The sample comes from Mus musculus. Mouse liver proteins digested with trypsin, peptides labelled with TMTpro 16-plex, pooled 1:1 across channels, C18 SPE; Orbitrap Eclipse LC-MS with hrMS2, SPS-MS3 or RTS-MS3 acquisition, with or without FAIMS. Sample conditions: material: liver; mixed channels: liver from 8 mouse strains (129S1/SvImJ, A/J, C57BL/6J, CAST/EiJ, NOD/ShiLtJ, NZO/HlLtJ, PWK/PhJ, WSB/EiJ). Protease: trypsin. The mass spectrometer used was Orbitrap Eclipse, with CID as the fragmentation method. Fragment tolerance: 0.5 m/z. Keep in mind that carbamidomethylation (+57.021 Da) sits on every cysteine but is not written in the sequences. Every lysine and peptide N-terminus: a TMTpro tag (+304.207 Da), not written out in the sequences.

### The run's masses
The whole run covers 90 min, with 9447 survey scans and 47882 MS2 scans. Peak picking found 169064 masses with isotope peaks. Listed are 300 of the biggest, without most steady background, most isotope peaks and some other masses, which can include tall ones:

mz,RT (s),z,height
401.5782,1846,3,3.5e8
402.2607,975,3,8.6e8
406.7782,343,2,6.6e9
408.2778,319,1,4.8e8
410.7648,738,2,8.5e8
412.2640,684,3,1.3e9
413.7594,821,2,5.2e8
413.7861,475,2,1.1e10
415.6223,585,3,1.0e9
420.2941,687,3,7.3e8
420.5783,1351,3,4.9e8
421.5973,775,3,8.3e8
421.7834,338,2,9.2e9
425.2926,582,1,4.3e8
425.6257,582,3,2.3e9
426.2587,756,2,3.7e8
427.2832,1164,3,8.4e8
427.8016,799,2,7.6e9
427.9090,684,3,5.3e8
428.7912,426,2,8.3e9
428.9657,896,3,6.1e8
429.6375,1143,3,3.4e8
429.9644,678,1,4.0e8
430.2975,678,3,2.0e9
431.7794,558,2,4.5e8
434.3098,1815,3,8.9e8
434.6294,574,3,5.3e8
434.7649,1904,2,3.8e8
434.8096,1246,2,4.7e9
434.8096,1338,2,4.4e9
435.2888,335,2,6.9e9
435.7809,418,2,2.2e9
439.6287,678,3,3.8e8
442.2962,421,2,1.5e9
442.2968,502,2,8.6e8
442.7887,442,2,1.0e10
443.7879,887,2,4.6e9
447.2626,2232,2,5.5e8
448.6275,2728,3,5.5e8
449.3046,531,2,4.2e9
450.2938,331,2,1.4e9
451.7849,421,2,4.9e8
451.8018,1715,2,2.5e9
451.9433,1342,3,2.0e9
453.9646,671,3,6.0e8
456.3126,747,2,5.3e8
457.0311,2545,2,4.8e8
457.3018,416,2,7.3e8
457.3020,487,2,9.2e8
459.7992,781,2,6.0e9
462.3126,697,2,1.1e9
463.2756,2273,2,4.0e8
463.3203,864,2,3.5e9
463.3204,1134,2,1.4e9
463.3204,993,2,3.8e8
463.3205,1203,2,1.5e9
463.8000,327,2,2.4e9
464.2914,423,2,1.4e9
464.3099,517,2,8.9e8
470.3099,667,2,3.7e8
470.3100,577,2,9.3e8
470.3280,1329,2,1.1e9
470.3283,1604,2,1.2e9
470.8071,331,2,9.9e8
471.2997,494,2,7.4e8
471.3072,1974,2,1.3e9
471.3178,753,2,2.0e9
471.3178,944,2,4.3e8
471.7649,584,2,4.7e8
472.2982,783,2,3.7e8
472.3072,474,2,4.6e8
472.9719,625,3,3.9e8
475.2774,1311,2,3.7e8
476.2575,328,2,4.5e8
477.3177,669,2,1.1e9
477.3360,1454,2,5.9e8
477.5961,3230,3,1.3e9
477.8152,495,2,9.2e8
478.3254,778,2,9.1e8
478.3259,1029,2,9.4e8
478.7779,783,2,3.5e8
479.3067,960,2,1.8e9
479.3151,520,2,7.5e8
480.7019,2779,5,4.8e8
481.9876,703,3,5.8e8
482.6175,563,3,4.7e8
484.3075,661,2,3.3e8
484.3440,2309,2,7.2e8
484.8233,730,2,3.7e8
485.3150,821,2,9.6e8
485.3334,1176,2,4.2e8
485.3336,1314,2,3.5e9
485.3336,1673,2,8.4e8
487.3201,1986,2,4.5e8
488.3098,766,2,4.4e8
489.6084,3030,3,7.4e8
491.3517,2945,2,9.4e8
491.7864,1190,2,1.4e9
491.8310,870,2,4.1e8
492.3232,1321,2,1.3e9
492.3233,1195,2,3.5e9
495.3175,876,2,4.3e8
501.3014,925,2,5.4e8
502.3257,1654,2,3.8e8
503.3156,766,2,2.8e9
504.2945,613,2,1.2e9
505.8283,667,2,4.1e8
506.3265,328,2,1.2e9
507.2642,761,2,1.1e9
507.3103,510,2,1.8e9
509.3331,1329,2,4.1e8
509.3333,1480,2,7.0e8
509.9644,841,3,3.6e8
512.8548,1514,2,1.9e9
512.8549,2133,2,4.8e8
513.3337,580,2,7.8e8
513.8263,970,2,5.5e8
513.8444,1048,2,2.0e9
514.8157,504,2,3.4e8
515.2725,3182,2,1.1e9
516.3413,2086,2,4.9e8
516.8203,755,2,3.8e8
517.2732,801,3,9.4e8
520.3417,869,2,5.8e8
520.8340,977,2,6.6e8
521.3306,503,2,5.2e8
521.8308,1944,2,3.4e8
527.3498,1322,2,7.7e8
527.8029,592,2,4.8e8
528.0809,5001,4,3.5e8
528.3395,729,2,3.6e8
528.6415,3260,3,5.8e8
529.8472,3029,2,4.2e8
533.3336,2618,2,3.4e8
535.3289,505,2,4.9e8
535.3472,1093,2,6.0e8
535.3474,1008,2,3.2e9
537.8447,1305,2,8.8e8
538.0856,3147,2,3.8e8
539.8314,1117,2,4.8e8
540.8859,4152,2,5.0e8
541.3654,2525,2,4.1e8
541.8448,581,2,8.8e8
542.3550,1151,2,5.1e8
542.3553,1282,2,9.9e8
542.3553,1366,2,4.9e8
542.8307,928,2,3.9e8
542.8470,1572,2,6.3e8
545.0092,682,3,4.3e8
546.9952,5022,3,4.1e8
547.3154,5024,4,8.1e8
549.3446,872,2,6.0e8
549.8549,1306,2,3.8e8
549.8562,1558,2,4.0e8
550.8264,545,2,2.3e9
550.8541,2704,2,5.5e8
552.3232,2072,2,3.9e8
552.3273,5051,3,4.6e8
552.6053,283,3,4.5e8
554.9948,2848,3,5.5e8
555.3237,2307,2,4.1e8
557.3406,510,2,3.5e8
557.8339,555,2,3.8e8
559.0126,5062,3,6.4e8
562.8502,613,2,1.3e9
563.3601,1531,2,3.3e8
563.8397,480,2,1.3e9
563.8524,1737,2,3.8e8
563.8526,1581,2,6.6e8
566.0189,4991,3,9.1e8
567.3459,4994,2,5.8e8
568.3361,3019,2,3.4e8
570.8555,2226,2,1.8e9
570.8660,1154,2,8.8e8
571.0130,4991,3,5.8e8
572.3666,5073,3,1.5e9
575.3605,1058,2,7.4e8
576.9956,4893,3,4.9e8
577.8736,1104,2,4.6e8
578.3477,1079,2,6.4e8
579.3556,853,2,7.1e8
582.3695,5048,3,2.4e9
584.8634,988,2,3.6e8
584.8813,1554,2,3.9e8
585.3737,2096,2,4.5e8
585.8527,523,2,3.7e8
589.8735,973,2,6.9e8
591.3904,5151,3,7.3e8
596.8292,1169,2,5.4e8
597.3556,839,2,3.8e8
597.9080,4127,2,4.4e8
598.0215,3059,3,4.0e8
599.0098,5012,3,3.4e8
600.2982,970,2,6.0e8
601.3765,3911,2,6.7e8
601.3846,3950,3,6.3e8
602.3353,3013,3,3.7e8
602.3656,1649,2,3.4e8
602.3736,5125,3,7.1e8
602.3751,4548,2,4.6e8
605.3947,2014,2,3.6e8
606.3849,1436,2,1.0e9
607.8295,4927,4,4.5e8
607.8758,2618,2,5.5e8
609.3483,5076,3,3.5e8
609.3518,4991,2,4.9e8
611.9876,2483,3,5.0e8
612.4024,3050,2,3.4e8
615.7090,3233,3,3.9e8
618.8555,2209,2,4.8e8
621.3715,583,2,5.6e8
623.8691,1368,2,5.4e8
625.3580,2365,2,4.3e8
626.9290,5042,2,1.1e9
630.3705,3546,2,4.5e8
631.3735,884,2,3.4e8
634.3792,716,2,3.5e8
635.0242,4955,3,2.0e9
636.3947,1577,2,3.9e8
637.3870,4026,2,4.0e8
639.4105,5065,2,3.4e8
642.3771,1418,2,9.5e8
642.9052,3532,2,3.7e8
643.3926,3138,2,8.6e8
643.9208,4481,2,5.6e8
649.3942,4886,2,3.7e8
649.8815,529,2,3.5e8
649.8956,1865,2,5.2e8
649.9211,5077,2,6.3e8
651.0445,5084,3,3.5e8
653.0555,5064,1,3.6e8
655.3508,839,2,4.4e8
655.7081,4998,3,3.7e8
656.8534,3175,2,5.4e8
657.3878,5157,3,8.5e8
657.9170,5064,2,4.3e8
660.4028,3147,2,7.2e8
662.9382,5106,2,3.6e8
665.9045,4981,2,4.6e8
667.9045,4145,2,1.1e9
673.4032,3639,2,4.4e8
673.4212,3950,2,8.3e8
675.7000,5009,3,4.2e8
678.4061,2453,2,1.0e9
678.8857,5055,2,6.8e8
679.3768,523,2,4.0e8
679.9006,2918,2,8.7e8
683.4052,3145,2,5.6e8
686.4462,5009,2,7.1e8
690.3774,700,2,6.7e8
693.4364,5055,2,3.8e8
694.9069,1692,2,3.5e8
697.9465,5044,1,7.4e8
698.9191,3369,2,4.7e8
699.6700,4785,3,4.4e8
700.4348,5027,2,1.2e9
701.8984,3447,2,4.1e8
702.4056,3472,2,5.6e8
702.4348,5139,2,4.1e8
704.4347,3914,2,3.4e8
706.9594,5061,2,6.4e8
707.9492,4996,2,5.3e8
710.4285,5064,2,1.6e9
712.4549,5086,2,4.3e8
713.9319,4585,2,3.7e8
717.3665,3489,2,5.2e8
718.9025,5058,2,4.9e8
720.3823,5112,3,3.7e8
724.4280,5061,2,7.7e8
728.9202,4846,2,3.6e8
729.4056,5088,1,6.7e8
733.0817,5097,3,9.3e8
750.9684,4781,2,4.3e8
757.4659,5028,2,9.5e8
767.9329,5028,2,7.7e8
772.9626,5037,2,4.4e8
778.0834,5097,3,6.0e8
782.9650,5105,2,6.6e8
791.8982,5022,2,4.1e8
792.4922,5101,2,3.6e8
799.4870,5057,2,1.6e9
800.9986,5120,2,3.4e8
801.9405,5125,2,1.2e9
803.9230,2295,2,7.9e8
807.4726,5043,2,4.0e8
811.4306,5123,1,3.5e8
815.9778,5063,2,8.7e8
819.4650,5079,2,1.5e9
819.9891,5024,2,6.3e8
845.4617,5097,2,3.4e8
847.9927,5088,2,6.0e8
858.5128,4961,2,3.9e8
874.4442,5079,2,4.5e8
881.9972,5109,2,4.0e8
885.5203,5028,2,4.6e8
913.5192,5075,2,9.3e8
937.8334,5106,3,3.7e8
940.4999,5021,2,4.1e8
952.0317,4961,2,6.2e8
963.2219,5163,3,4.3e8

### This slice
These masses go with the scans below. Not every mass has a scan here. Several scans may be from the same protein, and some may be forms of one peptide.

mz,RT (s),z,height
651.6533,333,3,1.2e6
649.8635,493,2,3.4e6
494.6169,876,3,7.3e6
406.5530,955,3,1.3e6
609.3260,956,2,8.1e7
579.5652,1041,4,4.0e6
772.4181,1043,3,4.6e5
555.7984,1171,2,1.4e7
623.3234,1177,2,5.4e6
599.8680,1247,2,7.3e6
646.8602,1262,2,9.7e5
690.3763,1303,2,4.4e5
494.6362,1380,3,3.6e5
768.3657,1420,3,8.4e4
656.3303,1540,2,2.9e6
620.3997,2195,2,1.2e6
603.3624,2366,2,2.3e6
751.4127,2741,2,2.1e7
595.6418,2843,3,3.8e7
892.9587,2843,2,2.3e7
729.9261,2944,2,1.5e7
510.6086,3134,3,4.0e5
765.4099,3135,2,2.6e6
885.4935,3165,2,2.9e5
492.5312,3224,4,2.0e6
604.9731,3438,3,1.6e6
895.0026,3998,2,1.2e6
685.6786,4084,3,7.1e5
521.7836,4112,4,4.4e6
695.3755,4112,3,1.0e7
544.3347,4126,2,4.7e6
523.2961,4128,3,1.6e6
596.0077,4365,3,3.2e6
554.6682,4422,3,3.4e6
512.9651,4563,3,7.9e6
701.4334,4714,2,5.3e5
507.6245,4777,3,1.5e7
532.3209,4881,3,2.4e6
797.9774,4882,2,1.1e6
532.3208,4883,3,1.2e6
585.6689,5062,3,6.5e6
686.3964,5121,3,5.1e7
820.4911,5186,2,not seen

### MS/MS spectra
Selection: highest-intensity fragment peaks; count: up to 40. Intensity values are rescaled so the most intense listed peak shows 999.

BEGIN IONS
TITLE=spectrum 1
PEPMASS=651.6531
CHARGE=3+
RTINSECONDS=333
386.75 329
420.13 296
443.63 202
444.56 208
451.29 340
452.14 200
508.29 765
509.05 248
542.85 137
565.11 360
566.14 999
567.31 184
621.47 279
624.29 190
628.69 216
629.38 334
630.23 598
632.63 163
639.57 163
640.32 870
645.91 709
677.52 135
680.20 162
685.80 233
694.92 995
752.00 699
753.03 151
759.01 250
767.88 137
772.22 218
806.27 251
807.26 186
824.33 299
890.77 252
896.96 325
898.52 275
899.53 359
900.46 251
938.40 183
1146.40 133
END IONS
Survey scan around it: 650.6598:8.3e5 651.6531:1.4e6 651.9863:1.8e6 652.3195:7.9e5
Candidate: DQSHNENEEDK (confidence 0.99)
Source protein: Bifunctional coenzyme A synthase (Coasy, Q9DBL7)
Assigned peaks:
386.75  b4^2+
420.13  b1
443.63  b5^2+
451.29  y1
508.29  b6^2+
565.11  b7^2+
566.14  y2
567.31  y2 iso1
630.23  b8^2+
645.91  p-18^3+
752.00  b10^2+
772.22  b4
806.27  y4-18
824.33  y4
938.40  y5

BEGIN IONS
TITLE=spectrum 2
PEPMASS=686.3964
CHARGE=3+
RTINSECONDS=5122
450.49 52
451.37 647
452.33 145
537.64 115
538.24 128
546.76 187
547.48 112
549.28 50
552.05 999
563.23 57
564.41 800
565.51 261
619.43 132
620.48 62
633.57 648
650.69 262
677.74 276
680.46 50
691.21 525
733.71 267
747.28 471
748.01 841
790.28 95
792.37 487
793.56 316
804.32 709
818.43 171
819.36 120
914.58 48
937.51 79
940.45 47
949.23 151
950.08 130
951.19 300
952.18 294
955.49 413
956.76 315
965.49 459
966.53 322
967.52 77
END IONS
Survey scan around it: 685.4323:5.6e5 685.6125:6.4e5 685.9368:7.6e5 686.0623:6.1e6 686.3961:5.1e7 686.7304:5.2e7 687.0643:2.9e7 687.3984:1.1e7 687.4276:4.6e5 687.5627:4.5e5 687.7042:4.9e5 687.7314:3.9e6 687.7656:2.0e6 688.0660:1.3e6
Candidate: MLTPAFHYDILK (confidence 0.99)
Source protein: Cytochrome P450 4A10 (Cyp4a10, O88833) (or a close relative)
Assigned peaks:
451.37  y1
452.33  y1 iso1
546.76  y6^2+
549.28  b2
552.05  b7^2+
564.41  y2
565.51  y2 iso1
633.57  b8^2+
680.46  p-18^3+
691.21  b9^2+
747.28  b10^2+ or b4
792.37  y4
793.56  y4 iso1
804.32  b11^2+
818.43  b5
937.51  y5-18
955.49  y5
965.49  b6
966.53  b6 iso1

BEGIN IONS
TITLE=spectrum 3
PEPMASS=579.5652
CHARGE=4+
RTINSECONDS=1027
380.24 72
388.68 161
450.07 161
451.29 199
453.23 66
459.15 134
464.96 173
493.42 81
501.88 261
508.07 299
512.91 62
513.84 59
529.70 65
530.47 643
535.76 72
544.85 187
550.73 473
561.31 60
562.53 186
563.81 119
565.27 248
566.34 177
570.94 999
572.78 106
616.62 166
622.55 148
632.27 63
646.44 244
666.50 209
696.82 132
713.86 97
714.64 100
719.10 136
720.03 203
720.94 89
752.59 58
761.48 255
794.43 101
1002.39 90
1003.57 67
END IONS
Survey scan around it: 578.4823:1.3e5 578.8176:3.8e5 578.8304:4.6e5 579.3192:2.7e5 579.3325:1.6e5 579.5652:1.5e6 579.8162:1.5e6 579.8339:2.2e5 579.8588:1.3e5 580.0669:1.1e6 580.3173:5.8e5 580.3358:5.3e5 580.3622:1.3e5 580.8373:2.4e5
Candidate: RGYPVYNHTEQTNK (confidence 0.99)
Source protein: Glycine N-acyltransferase-like protein (Gm4952, Q5FW57)
Assigned peaks:
451.29  y1
512.91  y6^2+
550.73  b11^3+
565.27  y2
622.55  b13^3+
646.44  b8^2+
666.50  y3
696.82  b9^2+
720.03  y9^2+
752.59  b10-18^2+
761.48  b10^2+ or b4-17
794.43  y4

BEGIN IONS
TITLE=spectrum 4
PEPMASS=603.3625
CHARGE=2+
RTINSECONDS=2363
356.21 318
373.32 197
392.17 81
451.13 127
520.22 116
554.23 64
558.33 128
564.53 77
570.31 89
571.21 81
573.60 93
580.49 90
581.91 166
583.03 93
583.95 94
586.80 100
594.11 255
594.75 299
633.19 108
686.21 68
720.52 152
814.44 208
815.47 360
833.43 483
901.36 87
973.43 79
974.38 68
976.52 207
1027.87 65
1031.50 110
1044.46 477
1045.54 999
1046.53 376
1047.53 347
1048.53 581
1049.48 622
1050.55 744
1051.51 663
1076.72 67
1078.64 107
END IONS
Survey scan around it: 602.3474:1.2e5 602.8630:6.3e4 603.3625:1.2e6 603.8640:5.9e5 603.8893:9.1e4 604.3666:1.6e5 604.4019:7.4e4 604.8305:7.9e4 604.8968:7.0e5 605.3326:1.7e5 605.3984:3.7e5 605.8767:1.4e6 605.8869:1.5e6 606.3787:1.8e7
Candidate: SQISIPTR (confidence 0.99)
Source protein: Selenocysteine-specific elongation factor (Eefsec, Q9JHW4)
Assigned peaks:
373.32  y3
392.17  b1
520.22  b2
594.11  p-18^2+
633.19  b3
686.21  y6
814.44  y7
815.47  b5-18
833.43  b5
1031.50  b7

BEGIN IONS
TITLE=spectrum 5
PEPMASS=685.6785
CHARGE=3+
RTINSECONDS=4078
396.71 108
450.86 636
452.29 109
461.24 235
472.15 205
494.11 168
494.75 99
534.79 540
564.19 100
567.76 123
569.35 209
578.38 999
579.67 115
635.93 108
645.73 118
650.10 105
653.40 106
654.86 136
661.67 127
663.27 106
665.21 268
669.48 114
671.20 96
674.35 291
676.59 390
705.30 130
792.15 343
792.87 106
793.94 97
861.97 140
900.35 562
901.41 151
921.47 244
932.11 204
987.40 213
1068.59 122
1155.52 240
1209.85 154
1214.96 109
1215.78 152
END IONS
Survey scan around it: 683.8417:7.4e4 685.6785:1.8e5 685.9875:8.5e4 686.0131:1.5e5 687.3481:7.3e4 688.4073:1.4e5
Candidate: VSTEAEFSPEDSPSIR (confidence 0.90)
Source protein: Phosphoinositide 3-kinase adapter protein 1 (Pik3ap1, Q9EQ32)
Assigned peaks:
450.86  y8^2+
472.15  y4
494.11  y9^2+
534.79  b7^2+
564.19  a3
567.76  y10^2+
569.35  b8-18^2+
578.38  b8^2+
674.35  y6
792.15  b12^2+ or b5
900.35  y8
901.41  y8 iso1
921.47  b6
932.11  b15-18^2+
987.40  y9
1068.59  b7
1155.52  b8

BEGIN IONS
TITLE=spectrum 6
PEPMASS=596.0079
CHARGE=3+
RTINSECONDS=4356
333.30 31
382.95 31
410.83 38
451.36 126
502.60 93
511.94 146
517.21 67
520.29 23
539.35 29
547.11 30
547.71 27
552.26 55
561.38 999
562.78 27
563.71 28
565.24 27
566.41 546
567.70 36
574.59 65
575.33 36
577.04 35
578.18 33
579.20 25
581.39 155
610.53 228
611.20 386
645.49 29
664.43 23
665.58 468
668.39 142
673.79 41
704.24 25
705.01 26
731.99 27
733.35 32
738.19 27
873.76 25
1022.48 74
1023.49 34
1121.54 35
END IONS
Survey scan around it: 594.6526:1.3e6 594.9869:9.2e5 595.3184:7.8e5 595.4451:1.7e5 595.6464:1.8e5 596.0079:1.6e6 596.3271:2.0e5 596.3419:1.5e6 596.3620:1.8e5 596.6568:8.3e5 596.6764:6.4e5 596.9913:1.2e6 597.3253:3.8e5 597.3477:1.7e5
Candidate: LVSESSDVVS[Formyl]K (confidence 0.90)
Source protein: Keratin, type II cytoskeletal 8 (Krt8, P11679) (or a close relative)
Assigned peaks:
333.30  y3^2+
410.83  b5^2+
451.36  y1
502.60  b7-18^2+
511.94  b7^2+
517.21  b2
552.26  b8-18^2+
561.38  b8^2+
566.41  y2
611.20  b9^2+
665.58  y3
668.39  b10^2+
733.35  b4
1022.48  b7
1023.49  b7 iso1
1121.54  b8

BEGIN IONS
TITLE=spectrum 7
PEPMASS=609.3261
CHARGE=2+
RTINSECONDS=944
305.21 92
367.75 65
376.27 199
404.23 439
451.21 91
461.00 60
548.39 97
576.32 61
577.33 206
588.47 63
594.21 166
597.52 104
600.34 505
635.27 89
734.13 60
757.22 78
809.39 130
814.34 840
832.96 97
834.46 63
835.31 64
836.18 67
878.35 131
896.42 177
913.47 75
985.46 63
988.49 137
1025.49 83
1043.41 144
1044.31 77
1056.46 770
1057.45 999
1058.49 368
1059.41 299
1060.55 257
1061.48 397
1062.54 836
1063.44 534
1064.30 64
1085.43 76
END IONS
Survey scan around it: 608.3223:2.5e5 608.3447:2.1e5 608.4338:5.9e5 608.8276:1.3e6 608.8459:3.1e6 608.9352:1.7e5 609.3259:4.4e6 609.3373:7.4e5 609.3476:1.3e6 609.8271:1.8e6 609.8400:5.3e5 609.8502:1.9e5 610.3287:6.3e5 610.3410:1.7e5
Candidate: VGSSSSSFR (confidence 0.99)
Source protein: Keratin, type II cytoskeletal 8 (Krt8, P11679) (or a close relative)
Assigned peaks:
305.21  y2-17
376.27  a1
404.23  b1
548.39  b3
600.34  p-18^2+
635.27  b4
757.22  y7
809.39  b6
814.34  y8
878.35  b7-18
896.42  b7
1025.49  b8-18
1043.41  b8
1044.31  b8 iso1

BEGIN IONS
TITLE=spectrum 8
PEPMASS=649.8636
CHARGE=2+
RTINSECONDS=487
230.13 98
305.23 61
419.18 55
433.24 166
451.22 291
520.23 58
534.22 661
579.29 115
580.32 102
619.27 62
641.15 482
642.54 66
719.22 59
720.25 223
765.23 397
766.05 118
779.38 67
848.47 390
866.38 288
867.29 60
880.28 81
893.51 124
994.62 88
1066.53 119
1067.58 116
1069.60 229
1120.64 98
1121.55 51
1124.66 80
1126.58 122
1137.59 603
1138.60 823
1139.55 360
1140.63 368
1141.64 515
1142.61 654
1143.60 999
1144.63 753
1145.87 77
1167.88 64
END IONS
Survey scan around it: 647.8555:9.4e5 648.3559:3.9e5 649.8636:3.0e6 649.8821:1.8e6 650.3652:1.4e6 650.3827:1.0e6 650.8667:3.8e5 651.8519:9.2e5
Candidate: not identified

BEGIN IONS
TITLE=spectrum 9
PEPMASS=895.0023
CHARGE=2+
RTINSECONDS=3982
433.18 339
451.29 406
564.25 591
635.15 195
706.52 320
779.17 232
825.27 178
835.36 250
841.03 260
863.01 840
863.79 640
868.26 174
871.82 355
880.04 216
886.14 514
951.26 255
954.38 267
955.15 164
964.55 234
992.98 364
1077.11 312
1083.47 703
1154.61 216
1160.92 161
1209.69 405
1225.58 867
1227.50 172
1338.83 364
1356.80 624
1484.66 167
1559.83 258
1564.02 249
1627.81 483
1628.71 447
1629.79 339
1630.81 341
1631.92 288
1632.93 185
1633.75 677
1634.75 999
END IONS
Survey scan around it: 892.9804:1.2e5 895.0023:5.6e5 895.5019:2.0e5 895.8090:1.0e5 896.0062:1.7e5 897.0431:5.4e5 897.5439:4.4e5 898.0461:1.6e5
Candidate: QFSSAEEAALK (confidence 0.99)
Source protein: Methylcrotonoyl-CoA carboxylase beta chain, mitochondrial (Mccc2, Q3ULD5)
Assigned peaks:
433.18  b1
451.29  y1
564.25  y2
635.15  y3
706.52  y4
825.27  b5
835.36  y5
886.14  p-18^2+
954.38  b6
964.55  y6
1083.47  b7
1154.61  b8
1209.69  y9
1225.58  b9
1338.83  b10
1356.80  y10

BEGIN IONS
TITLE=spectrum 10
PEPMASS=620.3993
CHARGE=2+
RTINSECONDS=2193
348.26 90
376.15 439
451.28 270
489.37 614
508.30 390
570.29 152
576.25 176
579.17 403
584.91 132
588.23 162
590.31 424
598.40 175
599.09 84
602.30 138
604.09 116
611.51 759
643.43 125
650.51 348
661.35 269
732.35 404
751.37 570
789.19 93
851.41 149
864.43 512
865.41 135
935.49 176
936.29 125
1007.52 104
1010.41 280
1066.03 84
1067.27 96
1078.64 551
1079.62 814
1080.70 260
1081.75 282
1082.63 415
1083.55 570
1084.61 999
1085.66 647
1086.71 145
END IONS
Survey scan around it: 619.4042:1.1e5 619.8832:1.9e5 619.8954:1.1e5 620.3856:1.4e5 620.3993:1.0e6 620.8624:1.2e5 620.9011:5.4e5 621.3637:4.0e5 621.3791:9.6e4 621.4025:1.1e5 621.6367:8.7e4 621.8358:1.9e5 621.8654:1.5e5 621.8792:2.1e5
Candidate: ALTAAGK (confidence 0.99)
Source protein: ATP synthase F(1) complex subunit gamma, mitochondrial (Atp5f1c, Q91VR2)
Assigned peaks:
348.26  a1
376.15  b1
451.28  y1
489.37  b2
508.30  y2
579.17  y3
590.31  b3
611.51  p-18^2+
643.43  b4-18
650.51  y4
661.35  b4
732.35  b5
751.37  y5
864.43  y6
865.41  y6 iso1

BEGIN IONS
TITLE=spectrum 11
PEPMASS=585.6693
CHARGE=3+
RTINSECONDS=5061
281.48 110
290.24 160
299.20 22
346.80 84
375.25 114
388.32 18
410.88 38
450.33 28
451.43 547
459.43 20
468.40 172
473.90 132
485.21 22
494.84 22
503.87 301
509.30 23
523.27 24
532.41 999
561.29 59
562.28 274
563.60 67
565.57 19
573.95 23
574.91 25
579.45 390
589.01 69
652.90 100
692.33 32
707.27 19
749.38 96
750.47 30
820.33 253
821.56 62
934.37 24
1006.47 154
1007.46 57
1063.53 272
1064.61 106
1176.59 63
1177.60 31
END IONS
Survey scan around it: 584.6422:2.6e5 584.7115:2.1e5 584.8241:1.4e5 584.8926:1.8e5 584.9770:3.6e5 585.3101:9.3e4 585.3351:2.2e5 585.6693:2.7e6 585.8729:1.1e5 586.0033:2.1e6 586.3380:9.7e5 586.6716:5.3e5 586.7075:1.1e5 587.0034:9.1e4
Candidate: S[Formyl]ADTLWGIQK (confidence 0.60); SADT[Formyl]LWGIQK (confidence 0.25); something else (confidence 0.15)
The fragments leave the site open.
Source protein: L-lactate dehydrogenase A chain (Ldha, P06151)
Assigned peaks (best match):
290.24  y2^2+
346.80  y3^2+
375.25  y4^2+
410.88  b5^2+
451.43  y1
468.40  y5^2+
494.84  b6-18^2+
503.87  b6^2+
523.27  b7-18^2+
532.41  b7^2+
561.29  y2-18
562.28  y2-17
579.45  y2
589.01  b8^2+
652.90  b9^2+
692.33  y3
707.27  b4
749.38  y4
750.47  y4 iso1
820.33  b5
1006.47  b6
1007.46  b6 iso1
1063.53  b7
1064.61  b7 iso1
1176.59  b8
1177.60  b8 iso1

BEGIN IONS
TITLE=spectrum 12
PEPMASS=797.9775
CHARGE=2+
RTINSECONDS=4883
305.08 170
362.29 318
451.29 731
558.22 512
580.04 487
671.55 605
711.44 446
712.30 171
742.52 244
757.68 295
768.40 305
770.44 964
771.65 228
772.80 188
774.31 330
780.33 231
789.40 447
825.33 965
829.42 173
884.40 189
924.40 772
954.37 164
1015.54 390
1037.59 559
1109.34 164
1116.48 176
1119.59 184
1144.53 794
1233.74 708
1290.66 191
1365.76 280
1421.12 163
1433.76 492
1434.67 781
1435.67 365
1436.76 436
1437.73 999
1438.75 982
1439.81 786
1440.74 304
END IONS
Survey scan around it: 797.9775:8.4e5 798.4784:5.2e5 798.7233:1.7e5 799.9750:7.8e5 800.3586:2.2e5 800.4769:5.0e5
Candidate: GPVLVNMEK (confidence 0.99)
Source protein: von Willebrand factor A domain-containing protein 8 (Vwa8, Q8CC88)
Assigned peaks:
362.29  b1
451.29  y1
558.22  b3
580.04  y2
671.55  b4
711.44  y3
712.30  y3 iso1
742.52  a5
770.44  b5
825.33  y4
884.40  b6
924.40  y5
1015.54  b7
1037.59  y6
1119.59  y7-17
1144.53  b8
1233.74  y8

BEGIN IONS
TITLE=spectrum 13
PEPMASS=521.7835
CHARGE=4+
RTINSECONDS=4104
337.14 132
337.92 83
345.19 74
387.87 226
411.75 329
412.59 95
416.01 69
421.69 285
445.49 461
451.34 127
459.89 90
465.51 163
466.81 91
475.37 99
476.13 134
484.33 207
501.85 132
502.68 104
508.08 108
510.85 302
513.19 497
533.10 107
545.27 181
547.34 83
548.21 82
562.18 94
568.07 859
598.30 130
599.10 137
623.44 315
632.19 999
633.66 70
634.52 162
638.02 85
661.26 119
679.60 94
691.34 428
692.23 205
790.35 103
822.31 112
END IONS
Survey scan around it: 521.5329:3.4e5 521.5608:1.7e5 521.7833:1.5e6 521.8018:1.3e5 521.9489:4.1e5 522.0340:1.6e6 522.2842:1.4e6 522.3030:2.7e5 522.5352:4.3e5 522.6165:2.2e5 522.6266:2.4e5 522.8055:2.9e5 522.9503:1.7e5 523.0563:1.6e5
Candidate: LESGMQNMSIHTK (confidence 0.99)
Source protein: Keratin, type II cytoskeletal 8 (Krt8, P11679) (or a close relative)
Assigned peaks:
345.19  y3^2+
445.49  y5^2+
451.34  y1
465.51  y9^3+
476.13  b6^2+
510.85  y6^2+
533.10  b7^2+
547.34  b2
568.07  y7^2+
598.30  b8^2+
632.19  y8^2+
634.52  b3
691.34  b4
692.23  b4 iso1
822.31  b5

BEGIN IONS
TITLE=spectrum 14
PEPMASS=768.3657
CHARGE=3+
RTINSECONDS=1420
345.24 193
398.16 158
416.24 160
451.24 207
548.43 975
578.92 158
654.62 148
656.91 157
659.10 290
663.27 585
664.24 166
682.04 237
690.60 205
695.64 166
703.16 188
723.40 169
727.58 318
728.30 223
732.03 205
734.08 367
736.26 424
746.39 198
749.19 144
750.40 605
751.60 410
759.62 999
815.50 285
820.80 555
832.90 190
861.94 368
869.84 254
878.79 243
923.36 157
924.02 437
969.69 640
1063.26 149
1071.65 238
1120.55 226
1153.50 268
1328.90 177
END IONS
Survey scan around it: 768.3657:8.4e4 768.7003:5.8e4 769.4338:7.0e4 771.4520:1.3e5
Candidate: DSM[Oxidation]PTATEGDDEADPK (confidence 0.99)
Source protein: Selenocysteine-specific elongation factor (Eefsec, Q9JHW4)
Assigned peaks:
451.24  y1
548.43  y2
663.27  y3 or b10^2+
690.60  y10^2+
723.40  a4
734.08  y4
820.80  b13^2+
878.79  b14^2+
923.36  b6
1153.50  b8

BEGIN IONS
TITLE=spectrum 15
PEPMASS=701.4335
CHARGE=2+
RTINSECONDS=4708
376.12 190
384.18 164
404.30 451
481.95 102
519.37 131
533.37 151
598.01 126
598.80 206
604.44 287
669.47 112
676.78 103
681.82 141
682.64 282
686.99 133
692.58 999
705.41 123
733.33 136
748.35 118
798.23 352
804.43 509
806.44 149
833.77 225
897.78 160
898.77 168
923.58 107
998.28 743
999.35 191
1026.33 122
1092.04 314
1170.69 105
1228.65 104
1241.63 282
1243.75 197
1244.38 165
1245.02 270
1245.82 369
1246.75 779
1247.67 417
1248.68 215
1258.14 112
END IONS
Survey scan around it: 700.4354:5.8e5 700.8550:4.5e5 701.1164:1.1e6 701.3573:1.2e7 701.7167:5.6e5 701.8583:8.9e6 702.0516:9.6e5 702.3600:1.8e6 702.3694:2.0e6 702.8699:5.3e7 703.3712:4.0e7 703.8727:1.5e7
Candidate: VTVEAFK (confidence 0.95)
Source protein: Proteasome assembly chaperone 1 (Psmg1, Q9JK23)
Assigned peaks:
376.12  a1
404.30  b1
604.44  b3
669.47  y3
692.58  p-18^2+
733.33  b4
798.23  y4
804.43  b5
897.78  y5
923.58  a6
998.28  y6
999.35  y6 iso1

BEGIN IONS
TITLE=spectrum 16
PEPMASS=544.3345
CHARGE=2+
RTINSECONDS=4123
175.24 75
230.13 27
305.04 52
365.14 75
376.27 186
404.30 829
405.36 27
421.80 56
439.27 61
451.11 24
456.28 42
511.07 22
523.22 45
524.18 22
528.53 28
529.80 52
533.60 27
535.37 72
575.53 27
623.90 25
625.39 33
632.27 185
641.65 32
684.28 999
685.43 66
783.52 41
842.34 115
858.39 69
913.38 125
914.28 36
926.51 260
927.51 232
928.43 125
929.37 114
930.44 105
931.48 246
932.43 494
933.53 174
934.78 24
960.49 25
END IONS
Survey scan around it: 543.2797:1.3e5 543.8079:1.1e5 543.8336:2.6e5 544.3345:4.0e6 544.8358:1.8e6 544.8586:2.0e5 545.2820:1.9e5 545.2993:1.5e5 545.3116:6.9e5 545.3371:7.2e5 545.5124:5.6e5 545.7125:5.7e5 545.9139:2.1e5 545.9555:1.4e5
Candidate: VPMPLAR (confidence 0.80); something else (confidence 0.20)
Source protein: Cytochrome P450 4A10 (Cyp4a10, O88833), if the peptide is right
Assigned peaks:
175.24  y1
376.27  a1
404.30  b1
405.36  b1 iso1
439.27  y4-17
456.28  y4
535.37  p-18^2+
632.27  b3
684.28  y6
685.43  y6 iso1
842.34  b5
913.38  b6
914.28  b6 iso1

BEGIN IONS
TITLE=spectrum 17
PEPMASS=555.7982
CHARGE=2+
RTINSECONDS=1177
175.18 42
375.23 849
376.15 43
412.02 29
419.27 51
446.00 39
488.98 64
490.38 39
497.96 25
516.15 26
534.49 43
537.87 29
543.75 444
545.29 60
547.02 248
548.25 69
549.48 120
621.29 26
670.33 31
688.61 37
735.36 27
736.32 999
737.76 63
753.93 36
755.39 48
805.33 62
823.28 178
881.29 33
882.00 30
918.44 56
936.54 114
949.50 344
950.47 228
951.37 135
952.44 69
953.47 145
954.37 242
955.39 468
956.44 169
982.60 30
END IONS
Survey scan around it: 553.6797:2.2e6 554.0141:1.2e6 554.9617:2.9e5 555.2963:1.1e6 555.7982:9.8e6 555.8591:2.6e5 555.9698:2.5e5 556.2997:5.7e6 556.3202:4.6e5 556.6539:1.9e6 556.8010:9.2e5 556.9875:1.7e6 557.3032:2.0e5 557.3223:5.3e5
Candidate: NMADSIR (confidence 0.95)
Source protein: Cytochrome P450 4A10 (Cyp4a10, O88833)
Assigned peaks:
175.18  y1
375.23  y3
376.15  y3 iso1
419.27  b1
490.38  y4
547.02  p-18^2+
621.29  b3
736.32  b4
805.33  b5-18
823.28  b5
918.44  b6-18
936.54  b6

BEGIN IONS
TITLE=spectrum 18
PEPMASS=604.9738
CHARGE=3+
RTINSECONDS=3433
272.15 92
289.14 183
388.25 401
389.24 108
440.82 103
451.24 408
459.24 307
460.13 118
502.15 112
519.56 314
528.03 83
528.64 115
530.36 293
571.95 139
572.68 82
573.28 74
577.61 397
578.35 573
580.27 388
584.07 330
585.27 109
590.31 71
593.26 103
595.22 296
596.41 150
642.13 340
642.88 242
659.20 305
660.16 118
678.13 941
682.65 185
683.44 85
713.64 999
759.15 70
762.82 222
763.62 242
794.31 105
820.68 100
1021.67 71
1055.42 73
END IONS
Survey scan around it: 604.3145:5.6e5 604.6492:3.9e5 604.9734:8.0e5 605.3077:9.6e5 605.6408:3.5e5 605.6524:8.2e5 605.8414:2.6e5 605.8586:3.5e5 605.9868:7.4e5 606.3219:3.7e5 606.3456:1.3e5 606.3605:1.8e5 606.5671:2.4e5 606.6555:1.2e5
Candidate: QNYS[Formyl]TEVEAAVNR (confidence 0.45); QNYST[Formyl]EVEAAVNR (confidence 0.40); something else (confidence 0.15)
The fragments leave the site open.
Source protein: Ferritin light chain 1 (Ftl1, P29391)
Assigned peaks (best match):
272.15  y2-17
289.14  y2
388.25  y3
389.24  y3 iso1
459.24  y4
460.13  y4 iso1
528.64  b6^2+
530.36  y5
577.61  b7^2+
642.13  b8^2+
659.20  y6
660.16  y6 iso1
678.13  b9^2+
713.64  b10^2+
762.82  b11^2+
1055.42  b6

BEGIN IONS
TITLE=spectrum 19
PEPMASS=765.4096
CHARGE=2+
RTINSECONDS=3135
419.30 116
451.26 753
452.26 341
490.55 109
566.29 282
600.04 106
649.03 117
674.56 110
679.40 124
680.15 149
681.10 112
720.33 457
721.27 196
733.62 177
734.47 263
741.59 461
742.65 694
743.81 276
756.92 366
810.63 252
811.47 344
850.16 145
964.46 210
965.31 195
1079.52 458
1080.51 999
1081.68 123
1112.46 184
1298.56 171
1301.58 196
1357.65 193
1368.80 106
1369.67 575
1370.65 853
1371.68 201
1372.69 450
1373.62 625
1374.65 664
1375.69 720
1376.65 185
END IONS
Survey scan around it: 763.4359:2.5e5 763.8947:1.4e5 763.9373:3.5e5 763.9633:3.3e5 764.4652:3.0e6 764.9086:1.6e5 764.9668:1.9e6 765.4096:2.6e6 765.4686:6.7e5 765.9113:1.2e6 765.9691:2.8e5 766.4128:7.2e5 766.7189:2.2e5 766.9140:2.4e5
Candidate: NAS[Formyl]DMIDK (confidence 0.85); something else (confidence 0.15)
Source protein: ATP synthase F(1) complex subunit gamma, mitochondrial (Atp5f1c, Q91VR2)
Assigned peaks:
419.30  b1
451.26  y1
566.29  y2
679.40  y3
720.33  b4
721.27  b4 iso1
810.63  y4
964.46  b6
1079.52  b7

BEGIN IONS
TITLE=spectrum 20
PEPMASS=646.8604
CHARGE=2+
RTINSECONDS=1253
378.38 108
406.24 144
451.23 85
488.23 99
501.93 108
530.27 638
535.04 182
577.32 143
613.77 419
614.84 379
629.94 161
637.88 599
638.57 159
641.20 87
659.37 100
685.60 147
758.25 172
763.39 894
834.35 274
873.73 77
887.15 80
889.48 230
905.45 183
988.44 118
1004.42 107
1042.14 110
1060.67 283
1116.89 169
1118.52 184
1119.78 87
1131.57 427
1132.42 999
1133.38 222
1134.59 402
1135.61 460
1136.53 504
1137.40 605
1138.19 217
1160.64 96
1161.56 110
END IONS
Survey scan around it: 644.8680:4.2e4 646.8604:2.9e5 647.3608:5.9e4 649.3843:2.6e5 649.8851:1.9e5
Candidate: TEVEAAVNR (confidence 0.99)
Source protein: Ferritin light chain 1 (Ftl1, P29391)
Assigned peaks:
406.24  b1
530.27  y5
637.88  p-18^2+
659.37  y6
758.25  y7
763.39  b4
834.35  b5
905.45  b6
1004.42  b7
1118.52  b8

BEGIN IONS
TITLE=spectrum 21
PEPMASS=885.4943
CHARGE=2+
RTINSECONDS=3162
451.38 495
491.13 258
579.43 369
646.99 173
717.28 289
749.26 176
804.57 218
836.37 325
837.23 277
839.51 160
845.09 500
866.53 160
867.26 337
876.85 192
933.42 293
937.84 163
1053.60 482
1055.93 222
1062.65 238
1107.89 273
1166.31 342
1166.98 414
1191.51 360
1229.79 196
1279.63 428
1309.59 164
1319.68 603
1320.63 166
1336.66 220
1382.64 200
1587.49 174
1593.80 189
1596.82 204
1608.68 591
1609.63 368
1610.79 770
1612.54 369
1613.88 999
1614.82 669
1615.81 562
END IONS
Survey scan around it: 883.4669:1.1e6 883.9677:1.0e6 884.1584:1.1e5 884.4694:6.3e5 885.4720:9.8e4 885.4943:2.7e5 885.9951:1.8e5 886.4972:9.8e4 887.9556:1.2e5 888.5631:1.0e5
Candidate: GEILSEEEQK (confidence 0.99)
Source protein: Choline/ethanolamine kinase (Chkb, O55229)
Assigned peaks:
451.38  y1
491.13  b2
579.43  y2
717.28  b4
804.57  b5
933.42  b6
1053.60  y6
1062.65  b7
1166.31  y7
1191.51  b8
1279.63  y8
1319.68  b9
1320.63  b9 iso1

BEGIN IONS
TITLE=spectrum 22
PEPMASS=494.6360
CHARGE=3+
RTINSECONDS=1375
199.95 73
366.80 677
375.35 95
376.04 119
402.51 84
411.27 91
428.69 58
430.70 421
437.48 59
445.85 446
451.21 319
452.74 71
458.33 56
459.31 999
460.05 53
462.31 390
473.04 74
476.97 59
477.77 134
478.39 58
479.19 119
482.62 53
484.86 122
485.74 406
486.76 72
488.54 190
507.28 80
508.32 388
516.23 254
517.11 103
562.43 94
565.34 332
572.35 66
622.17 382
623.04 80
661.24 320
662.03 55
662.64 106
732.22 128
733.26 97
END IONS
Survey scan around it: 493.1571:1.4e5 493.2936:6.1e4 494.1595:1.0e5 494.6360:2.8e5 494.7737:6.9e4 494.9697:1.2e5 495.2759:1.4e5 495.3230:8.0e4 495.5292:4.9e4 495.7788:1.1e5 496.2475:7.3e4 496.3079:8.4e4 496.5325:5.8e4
Candidate: GTVVAQGGGK (confidence 0.99)
Source protein: Protein unc-45 homolog A (Unc45a, Q99KD5)
Assigned peaks:
366.80  b5^2+
376.04  y5^2+
411.27  y6^2+
430.70  b6^2+
451.21  y1
459.31  b7^2+
488.54  p-18^3+
507.28  b9-18^2+
508.32  y2
516.23  b9^2+
562.43  b3
565.34  y3
622.17  y4
623.04  y4 iso1
661.24  b4
732.22  b5

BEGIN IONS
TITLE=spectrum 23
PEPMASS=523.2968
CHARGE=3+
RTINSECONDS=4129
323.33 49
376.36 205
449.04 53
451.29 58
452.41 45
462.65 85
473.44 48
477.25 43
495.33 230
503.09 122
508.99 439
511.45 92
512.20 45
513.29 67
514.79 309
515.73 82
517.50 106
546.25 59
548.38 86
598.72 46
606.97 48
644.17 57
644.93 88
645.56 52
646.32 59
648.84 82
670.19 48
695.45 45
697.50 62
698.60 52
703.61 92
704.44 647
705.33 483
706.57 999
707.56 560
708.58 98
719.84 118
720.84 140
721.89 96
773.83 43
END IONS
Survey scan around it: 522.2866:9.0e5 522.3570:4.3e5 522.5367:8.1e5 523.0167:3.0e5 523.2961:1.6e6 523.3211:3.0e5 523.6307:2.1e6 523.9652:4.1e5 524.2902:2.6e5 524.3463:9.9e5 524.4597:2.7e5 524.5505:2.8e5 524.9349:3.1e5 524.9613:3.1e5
Candidate: unassigned

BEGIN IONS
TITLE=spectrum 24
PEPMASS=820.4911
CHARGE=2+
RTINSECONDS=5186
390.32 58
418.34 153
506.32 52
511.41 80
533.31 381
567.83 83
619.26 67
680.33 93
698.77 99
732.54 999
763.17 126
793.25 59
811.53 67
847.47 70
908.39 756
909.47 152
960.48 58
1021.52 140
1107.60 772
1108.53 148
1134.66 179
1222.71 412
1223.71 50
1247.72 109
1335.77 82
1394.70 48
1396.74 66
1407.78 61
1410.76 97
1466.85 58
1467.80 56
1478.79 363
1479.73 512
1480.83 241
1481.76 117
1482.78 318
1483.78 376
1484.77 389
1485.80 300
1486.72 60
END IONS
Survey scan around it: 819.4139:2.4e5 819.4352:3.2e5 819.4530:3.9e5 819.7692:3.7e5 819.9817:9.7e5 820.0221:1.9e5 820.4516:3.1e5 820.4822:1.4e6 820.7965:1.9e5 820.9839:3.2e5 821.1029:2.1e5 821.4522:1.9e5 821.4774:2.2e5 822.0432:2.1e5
Candidate: LDFLDILLFAR (confidence 0.99)
Source protein: Cytochrome P450 4A10 (Cyp4a10, O88833) (or a close relative)
Assigned peaks:
390.32  a1
418.34  b1
506.32  y4
533.31  b2
619.26  y5
680.33  b3
732.54  y6
811.53  p-18^2+
847.47  y7
908.39  b5
909.47  b5 iso1
960.48  y8
1021.52  b6
1107.60  y9
1108.53  y9 iso1
1134.66  b7
1222.71  y10
1223.71  y10 iso1
1247.72  b8
1394.70  b9

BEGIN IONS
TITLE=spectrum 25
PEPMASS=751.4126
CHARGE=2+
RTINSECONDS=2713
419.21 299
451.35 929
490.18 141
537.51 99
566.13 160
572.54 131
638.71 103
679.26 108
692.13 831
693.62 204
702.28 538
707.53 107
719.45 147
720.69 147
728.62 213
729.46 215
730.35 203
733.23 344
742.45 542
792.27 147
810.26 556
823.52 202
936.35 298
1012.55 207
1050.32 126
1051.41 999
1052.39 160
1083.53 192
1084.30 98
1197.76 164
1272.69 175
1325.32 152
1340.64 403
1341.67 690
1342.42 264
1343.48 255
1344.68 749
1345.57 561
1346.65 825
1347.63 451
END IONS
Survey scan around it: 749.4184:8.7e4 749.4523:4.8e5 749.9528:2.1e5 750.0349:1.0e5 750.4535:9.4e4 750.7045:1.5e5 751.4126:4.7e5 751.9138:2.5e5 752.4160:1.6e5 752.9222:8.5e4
Relative to scan 19, this peptide measures about 27.99 Da lighter. Recurring here: scan 19's b1, y1, y2, y3 and y4. Shifted by that mass: scan 19's b4 to 692.13, b6 to 936.35, b7 to 1051.41.
Candidate: NASDMIDK (confidence 0.99)
Source protein: ATP synthase F(1) complex subunit gamma, mitochondrial (Atp5f1c, Q91VR2)
Assigned peaks:
419.21  b1
451.35  y1
490.18  b2
566.13  y2
679.26  y3
692.13  b4
742.45  p-18^2+
810.26  y4
823.52  b5
936.35  b6
1012.55  y6
1051.41  b7
1052.39  b7 iso1
1083.53  y7

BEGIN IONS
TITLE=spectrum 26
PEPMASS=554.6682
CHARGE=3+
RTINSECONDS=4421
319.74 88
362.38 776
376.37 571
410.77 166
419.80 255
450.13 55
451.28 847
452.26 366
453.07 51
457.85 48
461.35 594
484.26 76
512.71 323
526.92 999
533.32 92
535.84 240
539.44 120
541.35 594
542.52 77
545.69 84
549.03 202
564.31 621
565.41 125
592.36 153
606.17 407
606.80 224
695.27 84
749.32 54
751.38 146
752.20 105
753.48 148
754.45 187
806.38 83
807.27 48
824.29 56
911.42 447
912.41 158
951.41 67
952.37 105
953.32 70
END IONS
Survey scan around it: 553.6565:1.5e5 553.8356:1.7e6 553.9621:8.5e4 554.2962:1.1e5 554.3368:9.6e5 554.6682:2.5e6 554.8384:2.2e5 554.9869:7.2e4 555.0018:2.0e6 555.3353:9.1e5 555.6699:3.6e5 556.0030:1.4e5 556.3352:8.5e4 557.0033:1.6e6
Candidate: VHPIST[Formyl]MIK (confidence 0.85); something else (confidence 0.15)
Source protein: L-lactate dehydrogenase A chain (Ldha, P06151)
Assigned peaks:
319.74  b3^2+
376.37  b4^2+
410.77  b5-18^2+
419.80  b5^2+
451.28  y1
484.26  b6^2+
512.71  y6^2+
541.35  b2
542.52  b2 iso1
564.31  y2
565.41  y2 iso1
606.17  b8^2+
695.27  y3
751.38  b4
806.38  y4-18
807.27  y4-18 iso1
824.29  y4
911.42  y5
912.41  y5 iso1

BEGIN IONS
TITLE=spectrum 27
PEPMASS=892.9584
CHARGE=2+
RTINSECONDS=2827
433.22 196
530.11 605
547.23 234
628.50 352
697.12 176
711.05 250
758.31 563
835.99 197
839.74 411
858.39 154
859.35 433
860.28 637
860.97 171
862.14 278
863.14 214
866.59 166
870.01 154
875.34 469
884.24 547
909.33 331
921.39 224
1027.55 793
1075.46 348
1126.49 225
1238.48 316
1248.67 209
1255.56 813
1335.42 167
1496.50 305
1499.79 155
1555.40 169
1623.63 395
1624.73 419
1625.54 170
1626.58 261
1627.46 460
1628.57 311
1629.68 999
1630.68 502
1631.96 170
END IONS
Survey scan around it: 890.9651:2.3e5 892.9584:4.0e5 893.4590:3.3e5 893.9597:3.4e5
Against scan 20, this peptide measures about 492.20 Da heavier. Shared peaks include scan 20's y5 and y7. Moved by the same mass: scan 20's b4 to 1255.56 (b8 here).
Candidate: QNYSTEVEAAVNR (confidence 0.99)
Source protein: Ferritin light chain 1 (Ftl1, P29391)
Assigned peaks:
433.22  b1
530.11  y5
547.23  b2
758.31  y7
884.24  p-18^2+
1027.55  b6
1075.46  y10
1126.49  b7
1238.48  y11
1255.56  b8

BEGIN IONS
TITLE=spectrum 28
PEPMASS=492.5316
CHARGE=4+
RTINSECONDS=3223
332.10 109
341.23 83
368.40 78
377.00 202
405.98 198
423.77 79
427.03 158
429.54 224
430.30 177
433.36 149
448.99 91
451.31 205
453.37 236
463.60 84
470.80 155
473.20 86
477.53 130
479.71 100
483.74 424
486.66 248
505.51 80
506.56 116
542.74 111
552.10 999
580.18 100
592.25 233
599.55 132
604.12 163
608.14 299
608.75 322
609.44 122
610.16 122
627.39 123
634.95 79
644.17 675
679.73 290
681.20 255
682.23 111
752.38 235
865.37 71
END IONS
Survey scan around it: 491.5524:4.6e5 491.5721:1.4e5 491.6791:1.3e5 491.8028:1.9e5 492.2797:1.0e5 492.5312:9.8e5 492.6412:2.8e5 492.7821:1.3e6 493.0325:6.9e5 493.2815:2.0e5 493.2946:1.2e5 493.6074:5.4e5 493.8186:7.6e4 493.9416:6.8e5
Candidate: MSSAALIHHYTK (confidence 0.99)
Source protein: 4-hydroxy-2-oxoglutarate aldolase, mitochondrial (Hoga1, Q9DCU9)
Assigned peaks:
368.40  y6^3+
405.98  y7^3+
433.36  b6^2+
451.31  y1
453.37  y9^3+
552.10  y2
592.25  b3-18
608.75  y7^2+
610.16  b3
634.95  y8-18^2+
644.17  y8^2+
679.73  y9^2+
681.20  b4
682.23  b4 iso1
752.38  b5
865.37  b6

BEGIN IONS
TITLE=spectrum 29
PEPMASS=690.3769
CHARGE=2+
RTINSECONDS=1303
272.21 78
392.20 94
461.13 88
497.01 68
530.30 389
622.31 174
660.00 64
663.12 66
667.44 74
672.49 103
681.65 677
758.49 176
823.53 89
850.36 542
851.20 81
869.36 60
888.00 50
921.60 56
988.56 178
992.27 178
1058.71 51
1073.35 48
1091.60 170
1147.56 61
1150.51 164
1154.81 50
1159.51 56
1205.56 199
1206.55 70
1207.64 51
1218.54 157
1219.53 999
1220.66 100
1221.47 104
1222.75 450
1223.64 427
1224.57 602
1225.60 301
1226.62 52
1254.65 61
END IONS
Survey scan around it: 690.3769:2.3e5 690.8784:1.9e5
Relative to scan 20, this peptide measures about 87.03 Da heavier. Shared peaks include scan 20's y5 and y7. Moved by the same mass: scan 20's b4 to 850.36 (b5 here), b5 to 921.60 (b6 here), b7 to 1091.60 (b8 here), b8 to 1205.56 (b9 here).
Candidate: STEVEAAVNR (confidence 0.99)
Source protein: Ferritin light chain 1 (Ftl1, P29391)
Assigned peaks:
272.21  y2-17
392.20  b1
530.30  y5
622.31  b3
681.65  p-18^2+
758.49  y7
850.36  b5
851.20  b5 iso1
869.36  y8-18
921.60  b6
988.56  y9
1091.60  b8
1205.56  b9
1206.55  b9 iso1

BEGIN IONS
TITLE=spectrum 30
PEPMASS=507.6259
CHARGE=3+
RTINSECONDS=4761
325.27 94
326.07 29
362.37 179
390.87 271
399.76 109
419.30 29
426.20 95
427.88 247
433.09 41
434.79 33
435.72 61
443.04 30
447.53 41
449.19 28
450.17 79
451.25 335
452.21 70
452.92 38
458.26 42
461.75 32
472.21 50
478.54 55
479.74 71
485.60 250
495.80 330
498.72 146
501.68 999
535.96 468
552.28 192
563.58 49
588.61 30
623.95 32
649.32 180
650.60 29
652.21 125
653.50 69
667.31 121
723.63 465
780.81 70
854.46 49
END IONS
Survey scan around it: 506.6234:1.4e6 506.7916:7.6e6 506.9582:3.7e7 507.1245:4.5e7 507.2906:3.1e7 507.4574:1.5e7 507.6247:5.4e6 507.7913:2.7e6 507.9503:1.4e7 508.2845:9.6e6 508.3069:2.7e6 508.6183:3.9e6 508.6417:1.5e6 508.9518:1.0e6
Candidate: SFIAMDTK (confidence 0.99)
Source protein: von Willebrand factor A domain-containing protein 8 (Vwa8, Q8CC88)
Assigned peaks:
362.37  b4^2+
390.87  y4-18^2+
399.76  y4^2+
426.20  y5-18^2+
427.88  b5^2+
451.25  y1
452.21  y1 iso1
485.60  b6^2+
501.68  p-18^3+
535.96  b7^2+
552.28  y2
649.32  y3-18
652.21  b3
667.31  y3
854.46  b5

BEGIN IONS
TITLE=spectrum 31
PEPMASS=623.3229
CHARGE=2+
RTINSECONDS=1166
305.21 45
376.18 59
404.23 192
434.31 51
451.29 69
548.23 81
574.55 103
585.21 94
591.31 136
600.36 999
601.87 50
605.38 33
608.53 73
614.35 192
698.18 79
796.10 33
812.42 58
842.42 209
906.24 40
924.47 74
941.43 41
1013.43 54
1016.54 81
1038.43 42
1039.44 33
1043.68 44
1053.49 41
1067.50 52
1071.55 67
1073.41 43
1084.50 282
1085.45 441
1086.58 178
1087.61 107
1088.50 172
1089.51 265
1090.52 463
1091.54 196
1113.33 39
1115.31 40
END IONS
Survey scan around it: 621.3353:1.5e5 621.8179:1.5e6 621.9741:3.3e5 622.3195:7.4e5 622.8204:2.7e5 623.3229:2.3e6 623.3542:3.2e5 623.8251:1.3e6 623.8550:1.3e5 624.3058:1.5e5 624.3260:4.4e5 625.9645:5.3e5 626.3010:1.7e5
Candidate: VGSSS[Formyl]SSFR (confidence 0.25); VGSS[Formyl]SSSFR (confidence 0.25); VGSSSS[Formyl]SFR (confidence 0.20); VGSSSSS[Formyl]FR (confidence 0.20)
The fragments leave the site open.
Source protein: Keratin, type II cytoskeletal 8 (Krt8, P11679) (or a close relative)
Assigned peaks (best match):
305.21  y2-17
376.18  a1
404.23  b1
548.23  b3
614.35  p-18^2+
698.18  y6
842.42  y8
924.47  b7
1053.49  b8-18
1071.55  b8

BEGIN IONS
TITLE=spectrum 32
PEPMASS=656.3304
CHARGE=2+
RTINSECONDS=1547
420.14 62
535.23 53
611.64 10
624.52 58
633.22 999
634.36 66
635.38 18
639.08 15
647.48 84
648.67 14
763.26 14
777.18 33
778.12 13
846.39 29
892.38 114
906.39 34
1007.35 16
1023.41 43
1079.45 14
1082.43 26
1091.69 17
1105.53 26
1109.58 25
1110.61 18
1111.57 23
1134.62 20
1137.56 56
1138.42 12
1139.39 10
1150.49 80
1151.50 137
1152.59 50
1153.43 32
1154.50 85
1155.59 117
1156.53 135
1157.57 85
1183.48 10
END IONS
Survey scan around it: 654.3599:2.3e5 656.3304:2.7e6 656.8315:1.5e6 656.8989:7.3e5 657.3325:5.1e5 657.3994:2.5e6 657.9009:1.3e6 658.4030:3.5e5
Candidate: TEIS[Formyl]EMNR (confidence 0.40); something else (confidence 0.60)
Source protein: Keratin, type II cytoskeletal 8 (Krt8, P11679) (or a close relative), if the peptide is right
Assigned peaks:
420.14  y3
535.23  b2
647.48  p-18^2+
777.18  y6
778.12  y6 iso1
892.38  b5
906.39  y7
1023.41  b6
1109.58  a7
1137.56  b7
1138.42  b7 iso1

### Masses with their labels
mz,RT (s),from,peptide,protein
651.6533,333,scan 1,DQSHNENEEDK,Coasy
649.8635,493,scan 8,not assigned,-
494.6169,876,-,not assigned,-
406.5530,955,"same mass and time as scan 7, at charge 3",VGSSSSSFR,Krt8 (or a close relative)
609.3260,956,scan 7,VGSSSSSFR,Krt8 (or a close relative)
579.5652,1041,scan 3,RGYPVYNHTEQTNK,Gm4952
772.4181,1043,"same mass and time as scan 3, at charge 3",RGYPVYNHTEQTNK,Gm4952
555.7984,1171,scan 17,NMADSIR,Cyp4a10
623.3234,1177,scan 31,VGSSS[Formyl]SSFR (site uncertain),Krt8 (or a close relative)
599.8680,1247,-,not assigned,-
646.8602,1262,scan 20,TEVEAAVNR,Ftl1
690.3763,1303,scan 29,STEVEAAVNR,Ftl1
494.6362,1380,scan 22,GTVVAQGGGK,Unc45a
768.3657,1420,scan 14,DSM[Oxidation]PTATEGDDEADPK,Eefsec
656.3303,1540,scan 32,TEIS[Formyl]EMNR (only a guess),"Krt8 (or a close relative), if the peptide is right"
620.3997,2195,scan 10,ALTAAGK,Atp5f1c
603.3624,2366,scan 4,SQISIPTR,Eefsec
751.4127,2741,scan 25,NASDMIDK,Atp5f1c
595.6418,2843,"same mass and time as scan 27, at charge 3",QNYSTEVEAAVNR,Ftl1
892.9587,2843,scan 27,QNYSTEVEAAVNR,Ftl1
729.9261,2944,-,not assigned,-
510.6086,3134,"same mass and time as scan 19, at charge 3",NAS[Formyl]DMIDK,Atp5f1c
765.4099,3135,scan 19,NAS[Formyl]DMIDK,Atp5f1c
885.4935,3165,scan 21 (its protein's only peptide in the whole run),GEILSEEEQK,Chkb (rests on one peptide)
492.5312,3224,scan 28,MSSAALIHHYTK,Hoga1
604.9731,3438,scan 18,QNYS[Formyl]TEVEAAVNR (site uncertain),Ftl1
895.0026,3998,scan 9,QFSSAEEAALK,Mccc2
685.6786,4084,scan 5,VSTEAEFSPEDSPSIR,Pik3ap1
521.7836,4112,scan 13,LESGMQNMSIHTK,Krt8 (or a close relative)
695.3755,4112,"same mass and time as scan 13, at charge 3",LESGMQNMSIHTK,Krt8 (or a close relative)
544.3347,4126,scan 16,VPMPLAR (uncertain),"Cyp4a10, if the peptide is right"
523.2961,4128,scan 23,not assigned,-
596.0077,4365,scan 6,LVSESSDVVS[Formyl]K,Krt8 (or a close relative)
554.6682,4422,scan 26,VHPIST[Formyl]MIK,Ldha
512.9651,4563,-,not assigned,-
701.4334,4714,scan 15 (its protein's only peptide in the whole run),VTVEAFK,Psmg1 (rests on one peptide)
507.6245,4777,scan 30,SFIAMDTK,Vwa8
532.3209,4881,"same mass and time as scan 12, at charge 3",GPVLVNMEK,Vwa8
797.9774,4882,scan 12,GPVLVNMEK,Vwa8
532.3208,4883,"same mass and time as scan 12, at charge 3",GPVLVNMEK,Vwa8
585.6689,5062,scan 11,S[Formyl]ADTLWGIQK (site uncertain),Ldha
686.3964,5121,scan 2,MLTPAFHYDILK,Cyp4a10 (or a close relative)
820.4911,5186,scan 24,LDFLDILLFAR,Cyp4a10 (or a close relative)

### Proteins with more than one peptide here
- Scans 2, 17 and 24: 3 peptides of Cytochrome P450 4A10 (Cyp4a10, O88833). These scans cover residues 144-155, 160-166 and 288-298 of its 509 residues. 2 of the peptides could also come from a close relative. Scan 16 may belong here too.
- Scans 4 and 14: 2 peptides of Selenocysteine-specific elongation factor (Eefsec, Q9JHW4). These scans cover residues 197-204 and 369-384 of its 583 residues.
- Scans 6, 7, 13 and 31: 3 peptides of Keratin, type II cytoskeletal 8 (Krt8, P11679). These scans cover residues 41-49, 408-420 and 480-490 of its 490 residues. Scan 32 may belong here too.
- Scans 10, 19 and 25: 2 peptides of ATP synthase F(1) complex subunit gamma, mitochondrial (Atp5f1c, Q91VR2). These scans cover residues 120-126 and 263-270 of its 298 residues.
- Scans 11 and 26: 2 peptides of L-lactate dehydrogenase A chain (Ldha, P06151). These scans cover residues 270-278 and 319-328 of its 332 residues.
- Scans 12 and 30: 2 peptides of von Willebrand factor A domain-containing protein 8 (Vwa8, Q8CC88). These scans cover residues 1075-1083 and 1880-1887 of its 1905 residues.
- Scans 18, 20, 27 and 29: 3 peptides of Ferritin light chain 1 (Ftl1, P29391). These scans cover residues 7-19 of its 183 residues.